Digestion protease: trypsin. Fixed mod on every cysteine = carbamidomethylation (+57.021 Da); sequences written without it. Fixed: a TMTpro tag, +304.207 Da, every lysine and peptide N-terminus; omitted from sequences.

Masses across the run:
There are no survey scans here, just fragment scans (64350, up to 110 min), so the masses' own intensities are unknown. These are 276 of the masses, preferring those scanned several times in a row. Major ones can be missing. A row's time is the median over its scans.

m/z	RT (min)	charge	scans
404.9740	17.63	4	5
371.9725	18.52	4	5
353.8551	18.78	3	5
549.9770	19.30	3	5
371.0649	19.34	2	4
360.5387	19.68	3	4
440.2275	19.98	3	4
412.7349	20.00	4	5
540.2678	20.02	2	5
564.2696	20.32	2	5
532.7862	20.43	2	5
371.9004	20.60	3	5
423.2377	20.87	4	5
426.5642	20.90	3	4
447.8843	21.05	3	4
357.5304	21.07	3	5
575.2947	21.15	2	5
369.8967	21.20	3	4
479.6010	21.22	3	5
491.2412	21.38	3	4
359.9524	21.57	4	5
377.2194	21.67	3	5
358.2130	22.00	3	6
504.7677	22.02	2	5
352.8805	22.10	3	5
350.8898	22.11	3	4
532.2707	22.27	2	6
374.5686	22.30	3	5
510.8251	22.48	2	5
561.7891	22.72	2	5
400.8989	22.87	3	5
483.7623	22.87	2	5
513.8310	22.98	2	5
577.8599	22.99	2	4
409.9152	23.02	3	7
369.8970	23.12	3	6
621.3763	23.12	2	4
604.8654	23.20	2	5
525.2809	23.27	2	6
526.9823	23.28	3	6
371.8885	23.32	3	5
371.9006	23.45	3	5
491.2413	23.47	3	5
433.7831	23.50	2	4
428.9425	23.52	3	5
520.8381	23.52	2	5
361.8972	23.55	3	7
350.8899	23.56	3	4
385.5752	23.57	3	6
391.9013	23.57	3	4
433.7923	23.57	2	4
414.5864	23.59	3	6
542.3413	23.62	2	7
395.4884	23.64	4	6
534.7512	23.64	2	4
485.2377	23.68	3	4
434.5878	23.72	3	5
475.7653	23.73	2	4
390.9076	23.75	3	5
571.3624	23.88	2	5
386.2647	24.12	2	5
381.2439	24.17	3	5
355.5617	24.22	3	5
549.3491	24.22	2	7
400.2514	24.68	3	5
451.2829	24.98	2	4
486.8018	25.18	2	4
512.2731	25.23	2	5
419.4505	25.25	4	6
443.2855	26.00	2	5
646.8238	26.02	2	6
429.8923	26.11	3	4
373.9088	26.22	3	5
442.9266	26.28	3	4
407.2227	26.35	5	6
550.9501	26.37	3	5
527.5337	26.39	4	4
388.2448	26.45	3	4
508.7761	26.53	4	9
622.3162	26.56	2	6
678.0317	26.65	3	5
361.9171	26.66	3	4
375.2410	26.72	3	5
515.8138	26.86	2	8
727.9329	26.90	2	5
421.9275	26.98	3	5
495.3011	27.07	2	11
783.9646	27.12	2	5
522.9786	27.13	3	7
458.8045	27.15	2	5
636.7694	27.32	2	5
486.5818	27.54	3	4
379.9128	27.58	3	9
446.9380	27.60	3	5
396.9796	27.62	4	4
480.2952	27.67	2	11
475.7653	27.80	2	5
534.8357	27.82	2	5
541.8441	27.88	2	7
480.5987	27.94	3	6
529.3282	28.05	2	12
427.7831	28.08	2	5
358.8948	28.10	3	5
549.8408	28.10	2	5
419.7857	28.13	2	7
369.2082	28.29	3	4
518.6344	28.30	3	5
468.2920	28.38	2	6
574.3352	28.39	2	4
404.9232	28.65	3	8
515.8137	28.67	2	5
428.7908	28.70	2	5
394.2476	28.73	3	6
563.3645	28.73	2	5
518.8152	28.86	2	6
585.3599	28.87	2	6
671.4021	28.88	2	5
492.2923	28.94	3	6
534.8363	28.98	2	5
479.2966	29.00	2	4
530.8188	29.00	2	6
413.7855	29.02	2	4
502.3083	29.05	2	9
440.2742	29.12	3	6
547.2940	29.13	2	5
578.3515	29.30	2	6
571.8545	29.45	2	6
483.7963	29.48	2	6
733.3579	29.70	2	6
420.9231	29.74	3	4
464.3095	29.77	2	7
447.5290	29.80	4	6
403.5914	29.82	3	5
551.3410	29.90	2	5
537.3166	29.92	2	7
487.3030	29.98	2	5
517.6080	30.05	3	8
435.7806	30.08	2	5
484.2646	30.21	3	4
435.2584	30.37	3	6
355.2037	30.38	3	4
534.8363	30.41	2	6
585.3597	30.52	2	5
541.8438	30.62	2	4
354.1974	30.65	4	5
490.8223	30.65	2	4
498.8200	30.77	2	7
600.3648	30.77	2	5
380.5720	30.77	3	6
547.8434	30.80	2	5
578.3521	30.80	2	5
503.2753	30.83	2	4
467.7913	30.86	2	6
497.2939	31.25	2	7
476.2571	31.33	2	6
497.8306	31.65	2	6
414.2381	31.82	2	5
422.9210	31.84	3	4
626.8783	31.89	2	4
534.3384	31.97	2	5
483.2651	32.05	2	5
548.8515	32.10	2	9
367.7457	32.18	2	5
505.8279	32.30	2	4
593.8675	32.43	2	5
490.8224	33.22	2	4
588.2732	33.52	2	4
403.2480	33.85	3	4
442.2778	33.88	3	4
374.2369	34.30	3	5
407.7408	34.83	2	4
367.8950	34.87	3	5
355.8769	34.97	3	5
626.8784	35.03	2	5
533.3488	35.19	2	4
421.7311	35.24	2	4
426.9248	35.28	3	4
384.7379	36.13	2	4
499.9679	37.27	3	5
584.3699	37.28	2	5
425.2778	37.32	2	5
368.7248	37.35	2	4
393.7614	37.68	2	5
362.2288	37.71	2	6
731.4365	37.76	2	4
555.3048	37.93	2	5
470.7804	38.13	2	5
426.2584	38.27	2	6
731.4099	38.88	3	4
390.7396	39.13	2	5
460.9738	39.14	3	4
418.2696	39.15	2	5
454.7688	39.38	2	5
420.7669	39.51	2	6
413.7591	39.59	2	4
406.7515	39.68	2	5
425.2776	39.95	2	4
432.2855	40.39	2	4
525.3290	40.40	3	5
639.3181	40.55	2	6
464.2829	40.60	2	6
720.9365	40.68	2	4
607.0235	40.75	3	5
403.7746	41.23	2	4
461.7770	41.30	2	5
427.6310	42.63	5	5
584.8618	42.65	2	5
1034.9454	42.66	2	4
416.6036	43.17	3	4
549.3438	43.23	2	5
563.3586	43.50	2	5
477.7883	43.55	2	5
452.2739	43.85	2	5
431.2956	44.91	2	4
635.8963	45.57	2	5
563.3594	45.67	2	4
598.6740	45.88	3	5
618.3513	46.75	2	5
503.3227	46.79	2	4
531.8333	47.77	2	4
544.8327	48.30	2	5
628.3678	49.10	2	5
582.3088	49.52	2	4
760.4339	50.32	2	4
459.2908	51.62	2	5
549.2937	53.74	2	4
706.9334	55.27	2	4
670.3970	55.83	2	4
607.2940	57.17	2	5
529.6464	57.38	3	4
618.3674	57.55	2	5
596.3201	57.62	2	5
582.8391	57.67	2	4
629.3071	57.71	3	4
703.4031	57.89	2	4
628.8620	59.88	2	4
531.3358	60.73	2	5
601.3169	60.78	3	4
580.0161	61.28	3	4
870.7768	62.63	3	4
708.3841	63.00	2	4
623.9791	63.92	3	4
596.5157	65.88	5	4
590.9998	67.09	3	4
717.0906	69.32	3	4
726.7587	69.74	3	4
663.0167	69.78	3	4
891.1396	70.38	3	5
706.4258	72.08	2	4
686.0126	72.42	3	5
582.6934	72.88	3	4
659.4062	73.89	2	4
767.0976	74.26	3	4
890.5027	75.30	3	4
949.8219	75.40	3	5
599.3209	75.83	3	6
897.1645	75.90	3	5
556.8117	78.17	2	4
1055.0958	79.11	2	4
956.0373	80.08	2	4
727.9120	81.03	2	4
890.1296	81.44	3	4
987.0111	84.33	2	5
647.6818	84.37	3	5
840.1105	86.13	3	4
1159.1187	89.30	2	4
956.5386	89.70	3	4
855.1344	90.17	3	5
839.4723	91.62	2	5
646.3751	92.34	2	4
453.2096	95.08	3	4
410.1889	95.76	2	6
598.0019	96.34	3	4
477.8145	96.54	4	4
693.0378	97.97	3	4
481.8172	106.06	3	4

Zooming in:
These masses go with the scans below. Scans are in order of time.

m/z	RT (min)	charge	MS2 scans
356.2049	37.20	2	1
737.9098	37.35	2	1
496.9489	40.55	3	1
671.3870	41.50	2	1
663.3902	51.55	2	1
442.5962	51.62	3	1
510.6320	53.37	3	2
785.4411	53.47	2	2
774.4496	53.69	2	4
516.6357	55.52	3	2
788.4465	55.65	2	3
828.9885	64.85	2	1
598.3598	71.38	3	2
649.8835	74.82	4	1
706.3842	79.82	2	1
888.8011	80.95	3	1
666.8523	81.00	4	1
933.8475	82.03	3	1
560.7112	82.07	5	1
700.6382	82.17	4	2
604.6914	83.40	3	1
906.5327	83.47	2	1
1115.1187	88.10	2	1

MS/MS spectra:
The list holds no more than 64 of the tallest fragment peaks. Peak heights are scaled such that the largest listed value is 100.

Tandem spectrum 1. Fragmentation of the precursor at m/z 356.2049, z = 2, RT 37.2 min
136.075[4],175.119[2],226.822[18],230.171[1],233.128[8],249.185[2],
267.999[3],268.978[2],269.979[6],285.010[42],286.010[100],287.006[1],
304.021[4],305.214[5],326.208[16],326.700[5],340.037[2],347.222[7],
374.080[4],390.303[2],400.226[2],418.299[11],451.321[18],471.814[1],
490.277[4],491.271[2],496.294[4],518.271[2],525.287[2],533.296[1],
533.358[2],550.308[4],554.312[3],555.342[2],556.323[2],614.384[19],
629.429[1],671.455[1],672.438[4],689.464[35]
Interpretation: unknown

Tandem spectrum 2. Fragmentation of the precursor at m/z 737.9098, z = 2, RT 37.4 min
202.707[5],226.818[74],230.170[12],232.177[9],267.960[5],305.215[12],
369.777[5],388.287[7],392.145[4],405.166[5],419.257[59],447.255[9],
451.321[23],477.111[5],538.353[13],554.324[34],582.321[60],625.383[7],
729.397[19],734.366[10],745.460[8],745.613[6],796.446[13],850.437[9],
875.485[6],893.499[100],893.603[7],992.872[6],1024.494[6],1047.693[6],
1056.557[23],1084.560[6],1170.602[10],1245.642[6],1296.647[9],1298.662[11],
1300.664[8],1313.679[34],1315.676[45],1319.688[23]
Interpretation: NYPGNSSK (high)
Peak labels:
305.215	cleaved tag
419.257	b1
447.255	y6^2+
451.321	y1
538.353	y2
554.324	a2
582.321	b2
625.383	y3
729.397	precursor-NH3^2+
796.446	y5
850.437	b5
875.485	y6-H2O
893.499	y6
1024.494	b7
1056.557	y7

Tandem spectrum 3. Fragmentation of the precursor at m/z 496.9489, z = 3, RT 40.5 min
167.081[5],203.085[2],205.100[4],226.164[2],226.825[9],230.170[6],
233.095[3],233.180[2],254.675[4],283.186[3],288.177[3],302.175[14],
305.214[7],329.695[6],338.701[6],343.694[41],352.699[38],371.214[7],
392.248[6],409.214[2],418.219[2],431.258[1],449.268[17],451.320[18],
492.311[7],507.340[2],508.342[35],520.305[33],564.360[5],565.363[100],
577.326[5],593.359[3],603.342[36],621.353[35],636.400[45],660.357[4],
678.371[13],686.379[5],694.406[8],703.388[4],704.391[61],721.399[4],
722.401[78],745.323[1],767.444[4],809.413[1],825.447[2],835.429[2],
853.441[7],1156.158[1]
Interpretation: SGATTMAGGK (high)
Peak labels:
203.085	internal MA
205.100	internal TM-CO
226.164	y1^2+
233.095	internal TM
254.675	y2^2+
283.186	y3^2+
305.214	cleaved tag
392.248	b1
431.258	b2-H2O
449.268	b2
451.320	y1
492.311	a3
508.342	y2
520.305	b3
565.363	y3
593.359	a4
603.342	b4-H2O
621.353	b4
636.400	y4
694.406	a5
704.391	b5-H2O
722.401	b5
767.444	y5
825.447	a6
835.429	b6-H2O
853.441	b6

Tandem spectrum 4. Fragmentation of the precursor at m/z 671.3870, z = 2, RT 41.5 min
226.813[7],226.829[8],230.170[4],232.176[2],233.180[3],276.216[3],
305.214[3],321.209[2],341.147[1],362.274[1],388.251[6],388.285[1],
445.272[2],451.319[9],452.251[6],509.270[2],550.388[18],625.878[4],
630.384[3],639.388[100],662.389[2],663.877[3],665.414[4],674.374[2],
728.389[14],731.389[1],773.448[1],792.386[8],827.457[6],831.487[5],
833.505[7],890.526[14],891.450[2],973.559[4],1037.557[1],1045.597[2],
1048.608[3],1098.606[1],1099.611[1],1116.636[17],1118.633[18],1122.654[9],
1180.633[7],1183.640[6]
Interpretation: M[Oxidation]GPADVK (high)
Peak labels:
305.214	cleaved tag
341.147	internal GPAD
445.272	b2-CH4SO
451.319	y1
452.251	b1
509.270	b2
550.388	y2
639.388	precursor-CH4SO^2+
662.389	precursor-H2O^2+
665.414	y3
728.389	b5-CH4SO
792.386	b5
827.457	b6-CH4SO
833.505	y5
890.526	y6
891.450	b6

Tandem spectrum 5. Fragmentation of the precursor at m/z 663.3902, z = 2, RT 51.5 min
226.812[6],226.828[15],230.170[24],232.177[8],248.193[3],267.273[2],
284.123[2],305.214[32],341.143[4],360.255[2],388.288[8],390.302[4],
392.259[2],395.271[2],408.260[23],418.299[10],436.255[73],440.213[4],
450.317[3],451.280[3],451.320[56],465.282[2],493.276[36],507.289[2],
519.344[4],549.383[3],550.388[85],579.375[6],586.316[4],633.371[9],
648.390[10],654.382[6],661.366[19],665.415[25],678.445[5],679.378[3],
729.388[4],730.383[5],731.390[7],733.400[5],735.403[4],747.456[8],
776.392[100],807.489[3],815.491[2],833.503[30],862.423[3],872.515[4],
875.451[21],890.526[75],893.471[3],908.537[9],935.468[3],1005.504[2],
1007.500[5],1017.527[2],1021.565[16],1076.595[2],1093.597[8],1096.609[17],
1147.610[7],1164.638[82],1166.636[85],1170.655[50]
Compared with scan 4, this peptide measures about 15.99 Da lighter. The peaks in common include that scan's y1, y2, y3, y5 and y6. Shifted by that mass: scan 4's b1 to 436.255, b2 to 493.276, b5 to 776.392.
Interpretation: MGPADVK (high)
Peak labels:
284.123	internal PAD
305.214	cleaved tag
341.143	internal GPAD
408.260	a1
436.255	b1
451.320	y1
465.282	a2
493.276	b2
550.388	y2
633.371	a4
648.390	y3-NH3
654.382	precursor-H2O^2+
661.366	b4
665.415	y3
776.392	b5
815.491	y5-H2O
833.503	y5
872.515	y6-H2O
890.526	y6

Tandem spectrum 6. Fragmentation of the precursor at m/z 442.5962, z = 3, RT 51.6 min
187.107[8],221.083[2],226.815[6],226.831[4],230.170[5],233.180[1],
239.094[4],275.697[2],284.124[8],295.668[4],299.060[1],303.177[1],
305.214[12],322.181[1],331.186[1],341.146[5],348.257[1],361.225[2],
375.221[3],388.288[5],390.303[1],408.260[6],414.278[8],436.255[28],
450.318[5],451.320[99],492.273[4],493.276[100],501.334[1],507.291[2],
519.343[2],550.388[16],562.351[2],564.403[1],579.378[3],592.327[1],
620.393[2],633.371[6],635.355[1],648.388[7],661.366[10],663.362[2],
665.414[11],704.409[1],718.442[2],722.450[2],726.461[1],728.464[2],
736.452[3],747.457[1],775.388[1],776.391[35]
Same neutral mass as scan 5, in a different charge state and at about the same time. The peaks in common include scan 5's b1, b2, b4, b5, y1, y2 and y3.
Interpretation: MGPADVK (fairly high); or GMPADVK (very low)
Peak labels (first sequence):
275.697	y2^2+
284.124	internal PAD
305.214	cleaved tag
341.146	internal GPAD
408.260	a1
436.255	b1
451.320	y1
493.276	b2
550.388	y2
633.371	a4
648.388	y3-NH3
661.366	b4
665.414	y3
718.442	y4-H2O
736.452	y4
776.391	b5

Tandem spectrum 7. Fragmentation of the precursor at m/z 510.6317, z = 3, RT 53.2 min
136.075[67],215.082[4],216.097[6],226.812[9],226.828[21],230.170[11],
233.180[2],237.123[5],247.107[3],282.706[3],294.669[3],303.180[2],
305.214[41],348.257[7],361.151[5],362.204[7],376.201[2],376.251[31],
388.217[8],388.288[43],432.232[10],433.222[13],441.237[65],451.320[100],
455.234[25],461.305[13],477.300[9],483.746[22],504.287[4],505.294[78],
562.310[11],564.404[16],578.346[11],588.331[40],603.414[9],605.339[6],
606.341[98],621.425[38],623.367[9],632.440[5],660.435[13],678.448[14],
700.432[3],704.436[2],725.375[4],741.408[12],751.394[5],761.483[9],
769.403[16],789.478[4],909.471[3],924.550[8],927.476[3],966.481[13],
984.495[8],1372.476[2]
Interpretation: no confident match

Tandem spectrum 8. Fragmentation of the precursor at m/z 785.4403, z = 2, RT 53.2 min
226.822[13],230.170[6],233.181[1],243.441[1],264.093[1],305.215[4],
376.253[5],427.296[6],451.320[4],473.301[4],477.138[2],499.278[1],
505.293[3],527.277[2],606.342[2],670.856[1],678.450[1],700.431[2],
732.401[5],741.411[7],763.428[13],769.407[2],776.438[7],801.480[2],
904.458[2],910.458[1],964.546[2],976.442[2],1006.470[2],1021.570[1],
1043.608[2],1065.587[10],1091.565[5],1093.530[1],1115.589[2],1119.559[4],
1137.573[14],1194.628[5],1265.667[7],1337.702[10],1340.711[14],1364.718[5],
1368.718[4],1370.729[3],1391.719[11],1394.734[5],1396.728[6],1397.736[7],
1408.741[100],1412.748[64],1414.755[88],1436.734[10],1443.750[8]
Interpretation: none found

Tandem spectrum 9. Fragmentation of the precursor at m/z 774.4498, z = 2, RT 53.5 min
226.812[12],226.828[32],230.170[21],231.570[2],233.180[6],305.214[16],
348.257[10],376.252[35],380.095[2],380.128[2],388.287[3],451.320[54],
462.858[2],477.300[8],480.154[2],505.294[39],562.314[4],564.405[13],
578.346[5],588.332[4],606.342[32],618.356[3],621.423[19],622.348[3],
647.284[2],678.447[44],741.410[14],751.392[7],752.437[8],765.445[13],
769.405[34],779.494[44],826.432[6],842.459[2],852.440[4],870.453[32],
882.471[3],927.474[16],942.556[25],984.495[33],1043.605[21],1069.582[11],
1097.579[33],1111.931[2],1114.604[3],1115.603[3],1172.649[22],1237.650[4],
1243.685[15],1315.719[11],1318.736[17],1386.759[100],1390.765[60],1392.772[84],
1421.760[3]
Interpretation: AETYTGGLK (high)
Peak labels:
305.214	cleaved tag
348.257	a1
376.252	b1
451.320	y1
477.300	a2
505.294	b2
564.405	y2
578.346	a3
588.332	b3-H2O
606.342	b3
621.423	y3
678.447	y4
741.410	a4
751.392	b4-H2O
765.445	precursor-H2O^2+
769.405	b4
779.494	y5
842.459	a5
852.440	b5-H2O
870.453	b5
927.474	b6
942.556	y6
984.495	b7
1043.605	y7
1069.582	a8
1097.579	b8
1172.649	y8

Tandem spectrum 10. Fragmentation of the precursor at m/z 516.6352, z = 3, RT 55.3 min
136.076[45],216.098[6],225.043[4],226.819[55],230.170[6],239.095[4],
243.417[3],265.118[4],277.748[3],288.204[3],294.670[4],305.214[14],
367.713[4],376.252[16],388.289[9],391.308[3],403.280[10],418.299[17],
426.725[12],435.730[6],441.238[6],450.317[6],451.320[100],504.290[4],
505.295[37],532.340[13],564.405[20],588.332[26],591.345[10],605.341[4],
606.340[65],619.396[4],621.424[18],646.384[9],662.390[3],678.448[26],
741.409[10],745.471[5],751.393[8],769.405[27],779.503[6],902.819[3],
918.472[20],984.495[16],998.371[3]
Same neutral mass as scan 9, in a different charge state, but 2 min later. The peaks in common include scan 9's b2, b3, b4, b7, y1, y2, y3 and y4.
Interpretation: AETYTGGLK (high)
Peak labels:
136.076	Imm-Y
216.098	internal TGG
265.118	internal TY
305.214	cleaved tag
376.252	b1
451.320	y1
505.295	b2
564.405	y2
588.332	b3-H2O
606.340	b3
621.424	y3
678.448	y4
741.409	a4
751.393	b4-H2O
769.405	b4
984.495	b7

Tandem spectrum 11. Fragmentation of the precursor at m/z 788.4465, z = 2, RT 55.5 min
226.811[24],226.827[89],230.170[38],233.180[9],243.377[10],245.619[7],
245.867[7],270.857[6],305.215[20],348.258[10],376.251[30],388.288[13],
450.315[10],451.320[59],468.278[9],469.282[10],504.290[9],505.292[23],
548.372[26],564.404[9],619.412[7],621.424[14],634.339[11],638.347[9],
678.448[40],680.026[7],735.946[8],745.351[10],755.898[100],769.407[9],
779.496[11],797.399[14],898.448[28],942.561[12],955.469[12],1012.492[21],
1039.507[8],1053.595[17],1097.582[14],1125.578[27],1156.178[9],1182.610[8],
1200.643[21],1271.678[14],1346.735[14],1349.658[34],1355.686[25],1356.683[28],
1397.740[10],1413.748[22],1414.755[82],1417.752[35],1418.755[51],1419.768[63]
Relative to scan 9, the neutral mass is about 27.99 Da heavier. Shared peaks include scan 9's b1, b2, y1, y2, y3, y4, y5 and y6. Moved by the same mass: scan 9's b3 to 634.339, b4 to 797.399, b5 to 898.448, b6 to 955.469, b7 to 1012.492.
Interpretation: AET[Formyl]YTGGLK (fairly high)
Peak labels:
305.215	cleaved tag
348.258	a1
376.251	b1
451.320	y1
505.292	b2
564.404	y2
621.424	y3
634.339	b3
678.448	y4
769.407	a4
779.496	y5
797.399	b4
898.448	b5
942.561	y6
955.469	b6
1012.492	b7
1053.595	y7-H2O
1097.582	a8
1125.578	b8
1200.643	y8

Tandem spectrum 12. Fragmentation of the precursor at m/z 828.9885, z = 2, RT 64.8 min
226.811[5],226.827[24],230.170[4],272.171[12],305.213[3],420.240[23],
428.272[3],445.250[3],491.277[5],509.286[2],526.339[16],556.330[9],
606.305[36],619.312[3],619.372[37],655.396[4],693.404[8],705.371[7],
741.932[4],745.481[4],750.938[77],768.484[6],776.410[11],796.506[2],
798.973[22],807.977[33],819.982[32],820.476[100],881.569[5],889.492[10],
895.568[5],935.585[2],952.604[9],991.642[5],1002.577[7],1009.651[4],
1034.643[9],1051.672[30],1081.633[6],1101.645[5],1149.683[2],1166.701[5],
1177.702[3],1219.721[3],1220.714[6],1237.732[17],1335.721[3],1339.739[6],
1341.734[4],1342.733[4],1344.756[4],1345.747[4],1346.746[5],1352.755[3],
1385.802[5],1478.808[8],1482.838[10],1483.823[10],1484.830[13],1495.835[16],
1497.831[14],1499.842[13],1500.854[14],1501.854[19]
Interpretation: DADVALLVGARPR (high)
Peak labels:
272.171	y2
305.213	cleaved tag
420.240	b1
428.272	y3
491.277	b2
526.339	y10^2+
556.330	y5
606.305	b3
619.372	y12^2+
655.396	y6
693.404	b11^2+
705.371	b4
741.932	b12^2+
768.484	y7
776.410	b5
819.982	precursor-H2O^2+
820.476	precursor-NH3^2+
881.569	y8
889.492	b6
935.585	y9-NH3
952.604	y9
1002.577	b7
1034.643	y10-NH3
1051.672	y10
1101.645	b8
1166.701	y11
1219.721	y12-H2O
1220.714	y12-NH3
1237.732	y12
1385.802	b11

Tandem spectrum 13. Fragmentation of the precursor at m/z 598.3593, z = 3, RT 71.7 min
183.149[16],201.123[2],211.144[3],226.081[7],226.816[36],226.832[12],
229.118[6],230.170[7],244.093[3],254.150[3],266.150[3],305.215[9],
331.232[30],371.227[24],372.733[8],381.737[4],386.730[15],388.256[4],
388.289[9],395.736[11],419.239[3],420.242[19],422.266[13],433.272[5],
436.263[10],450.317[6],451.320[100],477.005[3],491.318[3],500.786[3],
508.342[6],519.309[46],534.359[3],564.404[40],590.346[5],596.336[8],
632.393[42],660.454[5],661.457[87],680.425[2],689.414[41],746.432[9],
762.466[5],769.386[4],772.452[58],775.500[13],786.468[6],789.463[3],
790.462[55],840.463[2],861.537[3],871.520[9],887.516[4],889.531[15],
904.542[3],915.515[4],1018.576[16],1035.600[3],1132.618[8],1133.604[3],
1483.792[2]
Interpretation: DVLGTVENPIK (high)
Peak labels:
183.149	internal PI-CO
201.123	internal TV
211.144	internal PI
226.081	internal EN-H2O
229.118	internal VE
244.093	internal EN
305.215	cleaved tag
331.232	y3^2+
371.227	internal VLGT
388.256	y4^2+
420.242	b1
451.320	y1
491.318	a2
519.309	b2
564.404	y2
632.393	b3
661.457	y3
689.414	b4
762.466	a5
772.452	b5-H2O
775.500	y4
790.462	b5
861.537	a6
871.520	b6-H2O
887.516	y5-NH3
889.531	b6
904.542	y5
1018.576	b7
1132.618	b8

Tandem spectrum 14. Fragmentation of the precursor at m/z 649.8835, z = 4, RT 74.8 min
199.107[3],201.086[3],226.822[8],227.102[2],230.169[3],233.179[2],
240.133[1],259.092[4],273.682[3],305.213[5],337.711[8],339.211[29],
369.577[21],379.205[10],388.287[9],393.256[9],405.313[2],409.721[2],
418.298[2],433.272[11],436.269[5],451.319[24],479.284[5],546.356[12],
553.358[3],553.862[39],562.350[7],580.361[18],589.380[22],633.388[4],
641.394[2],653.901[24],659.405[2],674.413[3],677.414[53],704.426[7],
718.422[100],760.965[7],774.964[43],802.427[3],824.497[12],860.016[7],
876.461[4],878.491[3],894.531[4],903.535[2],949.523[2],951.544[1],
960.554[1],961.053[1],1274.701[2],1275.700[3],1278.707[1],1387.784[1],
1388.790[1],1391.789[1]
Interpretation: GAIQKAEEIVASNPEK (high)
Peak labels:
199.107	internal PE-CO
201.086	internal AE
227.102	internal PE
259.092	internal EE
305.213	cleaved tag
339.211	y3^2+
433.272	b2
451.319	y1
546.356	b3
553.862	b5^2+
562.350	y2-H2O
580.361	y2
589.380	b6^2+
633.388	internal KAE
653.901	b7^2+
659.405	y3-H2O
674.413	b4
677.414	y3
718.422	b8^2+
774.964	b9^2+
824.497	b10^2+
860.016	b11^2+
878.491	y5
894.531	b12-H2O^2+
903.535	b12^2+
949.523	y6
951.544	b13-H2O^2+
960.554	b13^2+
961.053	b13^2+ iso1

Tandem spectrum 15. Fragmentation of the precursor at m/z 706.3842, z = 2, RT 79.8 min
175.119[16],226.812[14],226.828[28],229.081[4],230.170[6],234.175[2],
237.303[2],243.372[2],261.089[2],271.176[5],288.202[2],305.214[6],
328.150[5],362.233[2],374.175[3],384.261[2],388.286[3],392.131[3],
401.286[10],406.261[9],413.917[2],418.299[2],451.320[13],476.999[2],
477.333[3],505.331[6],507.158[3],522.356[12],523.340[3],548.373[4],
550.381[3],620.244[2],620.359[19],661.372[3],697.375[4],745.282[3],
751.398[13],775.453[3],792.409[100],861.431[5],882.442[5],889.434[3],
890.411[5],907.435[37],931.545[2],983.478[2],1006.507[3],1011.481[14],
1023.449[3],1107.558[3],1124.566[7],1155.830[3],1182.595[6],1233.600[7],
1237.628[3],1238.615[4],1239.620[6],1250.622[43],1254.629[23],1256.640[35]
Interpretation: TVN[Deamidated]MMELIR (high)
Peak labels:
175.119	y1
261.089	internal ME
271.176	y2-NH3
288.202	y2
305.214	cleaved tag
374.175	internal MEL
384.261	y3-NH3
392.131	internal MME
401.286	y3
406.261	b1
477.333	a2
505.331	b2
507.158	internal N[Deamidated]MME
620.359	b3
661.372	y5
697.375	precursor-H2O^2+
751.398	b4
792.409	y6
882.442	b5
889.434	y7-H2O
890.411	y7-NH3
907.435	y7
1006.507	y8
1011.481	b6
1124.566	b7

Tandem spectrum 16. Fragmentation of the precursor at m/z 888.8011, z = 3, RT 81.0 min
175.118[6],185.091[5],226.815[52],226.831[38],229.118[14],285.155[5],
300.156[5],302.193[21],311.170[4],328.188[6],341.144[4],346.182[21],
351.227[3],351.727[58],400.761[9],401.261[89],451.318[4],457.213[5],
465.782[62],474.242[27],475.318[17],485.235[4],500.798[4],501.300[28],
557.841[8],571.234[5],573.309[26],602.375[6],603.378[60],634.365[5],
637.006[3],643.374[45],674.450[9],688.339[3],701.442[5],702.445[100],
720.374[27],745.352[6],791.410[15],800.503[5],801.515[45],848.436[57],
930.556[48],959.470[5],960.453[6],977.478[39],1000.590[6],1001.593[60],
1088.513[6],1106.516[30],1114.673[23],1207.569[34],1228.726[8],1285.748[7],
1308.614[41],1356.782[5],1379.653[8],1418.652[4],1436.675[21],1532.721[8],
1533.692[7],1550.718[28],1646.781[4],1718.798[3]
Interpretation: GIQVVEAINGATTEEGAFVQGNR (high)
Peak labels:
175.118	y1
229.118	internal VE
285.155	internal ING
300.156	internal VEA
328.188	internal VVE
346.182	y3
457.213	y4-NH3
474.242	y4
475.318	b2
573.309	y5
603.378	b3
674.450	a4
702.445	b4
720.374	y6
791.410	y7
801.515	b5
848.436	y8
930.556	b6
959.470	y9-H2O
960.453	y9-NH3
977.478	y9
1001.593	b7
1088.513	y10-H2O
1106.516	y10
1114.673	b8
1207.569	y11
1228.726	b9
1285.748	b10
1308.614	y12
1356.782	b11
1379.653	y13
1418.652	y14-H2O
1436.675	y14
1533.692	y15-NH3
1550.718	y15
1646.781	y16-NH3

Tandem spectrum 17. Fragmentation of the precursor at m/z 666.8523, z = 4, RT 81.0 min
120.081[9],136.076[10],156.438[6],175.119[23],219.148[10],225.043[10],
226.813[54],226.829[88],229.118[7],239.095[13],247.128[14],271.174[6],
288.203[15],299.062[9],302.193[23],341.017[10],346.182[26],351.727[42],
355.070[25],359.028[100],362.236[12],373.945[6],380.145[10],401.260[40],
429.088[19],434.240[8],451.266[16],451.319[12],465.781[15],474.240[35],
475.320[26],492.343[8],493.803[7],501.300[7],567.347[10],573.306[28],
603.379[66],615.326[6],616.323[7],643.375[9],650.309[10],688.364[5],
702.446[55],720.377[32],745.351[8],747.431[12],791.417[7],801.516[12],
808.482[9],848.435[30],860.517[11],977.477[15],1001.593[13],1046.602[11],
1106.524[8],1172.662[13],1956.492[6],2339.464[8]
Same neutral mass as scan 16, at another charge and at about the same time. Recurring here: that scan's y3, y4, y5, y6, y7, y8, y9 and y10.
Interpretation: GIQVVEAINGATTEEGAFVQGNR (high)
Peak labels:
120.081	Imm-F
175.119	y1
346.182	y3
362.236	b1
474.240	y4
475.320	b2
573.306	y5
603.379	b3
702.446	b4
720.377	y6
791.417	y7
801.516	b5
848.435	y8
977.477	y9
1001.593	b7
1106.524	y10

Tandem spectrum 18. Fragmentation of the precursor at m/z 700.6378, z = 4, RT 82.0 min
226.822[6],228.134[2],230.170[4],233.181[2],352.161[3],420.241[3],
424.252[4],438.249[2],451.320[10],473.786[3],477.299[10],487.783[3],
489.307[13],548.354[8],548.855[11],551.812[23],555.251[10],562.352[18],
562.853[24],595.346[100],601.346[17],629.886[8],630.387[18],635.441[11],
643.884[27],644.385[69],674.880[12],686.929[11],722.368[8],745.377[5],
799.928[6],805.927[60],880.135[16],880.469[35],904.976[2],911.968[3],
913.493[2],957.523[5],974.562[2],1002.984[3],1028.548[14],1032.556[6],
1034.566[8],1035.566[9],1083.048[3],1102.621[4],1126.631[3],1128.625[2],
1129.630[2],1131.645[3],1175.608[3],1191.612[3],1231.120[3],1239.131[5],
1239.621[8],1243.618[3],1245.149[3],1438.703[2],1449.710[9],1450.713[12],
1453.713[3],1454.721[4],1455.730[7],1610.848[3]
Interpretation: DREGIVQVFFDPDRADALK (high)
Peak labels:
228.134	internal VQ
420.241	b1
438.249	b5^2+
451.320	y1
487.783	b6^2+
489.307	y6^2+
551.812	b7^2+
555.251	internal PDRAD
595.346	y8^2+
601.346	b8^2+
635.441	y3
674.880	b9^2+
722.368	b16^3+
745.377	b4-NH3
799.928	y11^2+
805.927	b11^2+
904.976	y13-NH3^2+
911.968	b13^2+
913.493	y13^2+
957.523	b6-NH3
974.562	b6
1083.048	b16^2+
1102.621	b7
1610.848	b11

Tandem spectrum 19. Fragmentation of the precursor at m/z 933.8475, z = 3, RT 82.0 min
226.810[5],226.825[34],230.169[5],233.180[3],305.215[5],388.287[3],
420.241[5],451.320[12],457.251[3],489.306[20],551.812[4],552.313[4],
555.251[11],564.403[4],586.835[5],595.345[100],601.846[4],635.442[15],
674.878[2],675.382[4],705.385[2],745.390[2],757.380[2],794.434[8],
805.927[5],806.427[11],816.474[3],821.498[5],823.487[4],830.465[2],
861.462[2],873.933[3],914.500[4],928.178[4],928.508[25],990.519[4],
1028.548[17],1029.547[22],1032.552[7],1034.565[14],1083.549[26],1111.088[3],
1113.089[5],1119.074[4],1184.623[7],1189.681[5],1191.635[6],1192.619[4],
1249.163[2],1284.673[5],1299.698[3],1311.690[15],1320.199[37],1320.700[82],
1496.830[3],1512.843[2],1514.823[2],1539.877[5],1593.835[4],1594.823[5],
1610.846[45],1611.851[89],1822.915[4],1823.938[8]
Same neutral mass as scan 18, at another charge and at about the same time. Shared peaks include that scan's b7^2+, b9^2+, b11, b11^2+, y1, y3, y6^2+ and y8^2+.
Interpretation: DREGIVQVFFDPDRADALK (high)
Peak labels:
305.215	cleaved tag
420.241	b1
451.320	y1
489.306	y6^2+
551.812	b7^2+
552.313	b7^2+ iso1
555.251	internal PDRAD
564.403	y2
586.835	y8-NH3^2+
595.345	y8^2+
635.442	y3
674.878	b9^2+
705.385	b3
805.927	b11^2+
821.498	y5
928.178	precursor-NH3^3+
1189.681	y8
1610.846	b11
1822.915	b13

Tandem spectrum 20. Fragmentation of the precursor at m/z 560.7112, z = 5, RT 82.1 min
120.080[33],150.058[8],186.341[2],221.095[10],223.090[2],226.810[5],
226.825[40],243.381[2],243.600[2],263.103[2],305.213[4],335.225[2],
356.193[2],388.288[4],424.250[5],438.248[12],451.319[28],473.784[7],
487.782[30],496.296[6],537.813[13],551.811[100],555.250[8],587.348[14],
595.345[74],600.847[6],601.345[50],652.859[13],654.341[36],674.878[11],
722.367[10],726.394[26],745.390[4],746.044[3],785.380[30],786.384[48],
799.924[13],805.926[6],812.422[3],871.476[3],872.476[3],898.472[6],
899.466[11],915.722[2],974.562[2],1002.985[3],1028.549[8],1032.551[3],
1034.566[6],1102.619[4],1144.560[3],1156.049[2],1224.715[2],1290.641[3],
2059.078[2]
Same neutral mass as scan 19, at another charge and at about the same time. The peaks in common include scan 19's b7^2+, b9^2+, b11^2+, y1 and y8^2+.
Interpretation: DREGIVQVFFDPDRADALK (high)
Peak labels:
120.080	Imm-F
263.103	internal FD
305.213	cleaved tag
438.248	b5^2+
451.319	y1
487.782	b6^2+
537.813	y7-H2O^2+
551.811	b7^2+
555.250	internal PDRAD
595.345	y8^2+
601.345	b8^2+
652.859	y9^2+
674.878	b9^2+
722.367	b16^3+
726.394	y10^2+
746.044	b17^3+
799.924	y11^2+
805.926	b11^2+
974.562	b6
1102.619	b7

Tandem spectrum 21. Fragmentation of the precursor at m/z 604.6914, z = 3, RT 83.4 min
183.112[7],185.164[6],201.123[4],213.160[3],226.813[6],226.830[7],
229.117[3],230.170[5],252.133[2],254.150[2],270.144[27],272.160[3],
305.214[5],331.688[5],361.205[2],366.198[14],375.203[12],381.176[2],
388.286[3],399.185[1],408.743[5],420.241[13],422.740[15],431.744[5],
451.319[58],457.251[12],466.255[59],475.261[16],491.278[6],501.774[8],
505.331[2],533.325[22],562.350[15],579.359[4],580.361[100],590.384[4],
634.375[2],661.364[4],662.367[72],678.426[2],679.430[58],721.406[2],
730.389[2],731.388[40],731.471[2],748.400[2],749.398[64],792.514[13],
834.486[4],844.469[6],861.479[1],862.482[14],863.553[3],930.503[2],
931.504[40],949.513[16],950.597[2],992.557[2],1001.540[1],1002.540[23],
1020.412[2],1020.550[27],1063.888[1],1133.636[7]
Interpretation: DIESLSALVEK (high)
Peak labels:
183.112	internal SL-H2O
185.164	internal LV-CO
201.123	internal SL
213.160	internal LV
229.117	internal VE
254.150	internal LSA-H2O
272.160	internal LSA
305.214	cleaved tag
420.241	b1
451.319	y1
505.331	a2
533.325	b2
562.350	y2-H2O
580.361	y2
634.375	a3
662.367	b3
679.430	y3
721.406	a4
731.388	b4-H2O
749.398	b4
792.514	y4
834.486	a5
844.469	b5-H2O
862.482	b5
863.553	y5
931.504	b6-H2O
949.513	b6
992.557	a7
1002.540	b7-H2O
1020.550	b7
1133.636	b8

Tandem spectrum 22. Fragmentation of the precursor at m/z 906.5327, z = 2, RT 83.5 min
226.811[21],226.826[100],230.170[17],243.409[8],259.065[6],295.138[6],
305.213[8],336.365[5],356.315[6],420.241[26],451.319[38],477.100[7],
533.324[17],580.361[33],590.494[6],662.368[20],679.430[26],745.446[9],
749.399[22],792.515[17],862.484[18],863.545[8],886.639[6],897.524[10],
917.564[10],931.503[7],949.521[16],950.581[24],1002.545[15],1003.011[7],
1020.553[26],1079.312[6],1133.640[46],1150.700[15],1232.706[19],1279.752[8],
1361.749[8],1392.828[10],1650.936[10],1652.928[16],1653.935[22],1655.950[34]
The same neutral mass as scan 21, at another charge and at about the same time. The peaks in common include scan 21's b6, b7, b8, y1, y2, y3, y4 and y5.
Interpretation: DIESLSALVEK (high)
Peak labels:
305.213	cleaved tag
420.241	b1
451.319	y1
533.324	b2
580.361	y2
662.368	b3
679.430	y3
749.399	b4
792.515	y4
862.484	b5
863.545	y5
897.524	precursor-H2O^2+
931.503	b6-H2O
949.521	b6
950.581	y6
1002.545	b7-H2O
1020.553	b7
1133.640	b8
1150.700	y8
1232.706	b9
1279.752	y9
1361.749	b10
1392.828	y10

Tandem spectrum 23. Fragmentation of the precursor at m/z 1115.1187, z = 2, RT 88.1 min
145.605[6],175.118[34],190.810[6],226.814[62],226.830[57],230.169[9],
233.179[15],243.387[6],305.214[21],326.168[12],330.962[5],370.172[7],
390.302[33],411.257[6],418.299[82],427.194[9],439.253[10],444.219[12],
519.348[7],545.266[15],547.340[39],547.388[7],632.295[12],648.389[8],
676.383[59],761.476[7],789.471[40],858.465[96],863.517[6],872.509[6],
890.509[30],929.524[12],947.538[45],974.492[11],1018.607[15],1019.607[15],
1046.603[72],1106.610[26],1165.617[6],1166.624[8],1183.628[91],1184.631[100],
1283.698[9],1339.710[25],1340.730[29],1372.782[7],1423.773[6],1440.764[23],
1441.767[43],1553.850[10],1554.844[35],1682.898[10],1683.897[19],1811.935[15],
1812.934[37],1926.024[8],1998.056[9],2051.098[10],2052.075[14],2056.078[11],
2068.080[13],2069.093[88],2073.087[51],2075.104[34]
Interpretation: IEELTGVPIDIISTGPDR (high)
Peak labels:
175.118	y1
305.214	cleaved tag
326.168	internal PID
370.172	y3-NH3
390.302	a1
418.299	b1
427.194	y4-NH3
439.253	internal PIDI
444.219	y4
519.348	a2
545.266	y5
547.340	b2
632.295	y6
648.389	a3
676.383	b3
761.476	a4
789.471	b4
858.465	y8
872.509	b5-H2O
890.509	b5
929.524	b6-H2O
947.538	b6
1018.607	a7
1019.607	a7 iso1
1046.603	b7
1106.610	precursor-NH3^2+
1165.617	y11-H2O
1166.624	y11-H2O iso1
1183.628	y11
1184.631	y11 iso1
1339.710	y13
1440.764	y14
1553.850	y15
1682.898	y16
1683.897	y16 iso1
1811.935	y17

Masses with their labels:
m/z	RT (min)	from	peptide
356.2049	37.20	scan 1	unassigned
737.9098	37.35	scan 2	NYPGNSSK
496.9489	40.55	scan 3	SGATTMAGGK
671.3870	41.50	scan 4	M[Oxidation]GPADVK
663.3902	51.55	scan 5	MGPADVK
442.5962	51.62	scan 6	MGPADVK
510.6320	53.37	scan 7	unassigned
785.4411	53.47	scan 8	unassigned
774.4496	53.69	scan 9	AETYTGGLK
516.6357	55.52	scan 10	AETYTGGLK
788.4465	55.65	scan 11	AET[Formyl]YTGGLK
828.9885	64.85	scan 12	DADVALLVGARPR
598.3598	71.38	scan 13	DVLGTVENPIK
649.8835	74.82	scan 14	GAIQKAEEIVASNPEK
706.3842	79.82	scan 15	TVN[Deamidated]MMELIR
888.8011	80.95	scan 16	GIQVVEAINGATTEEGAFVQGNR
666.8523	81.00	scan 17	GIQVVEAINGATTEEGAFVQGNR
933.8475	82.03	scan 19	DREGIVQVFFDPDRADALK
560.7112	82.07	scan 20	DREGIVQVFFDPDRADALK
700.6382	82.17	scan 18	DREGIVQVFFDPDRADALK
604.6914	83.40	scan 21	DIESLSALVEK
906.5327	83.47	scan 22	DIESLSALVEK
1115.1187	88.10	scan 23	IEELTGVPIDIISTGPDR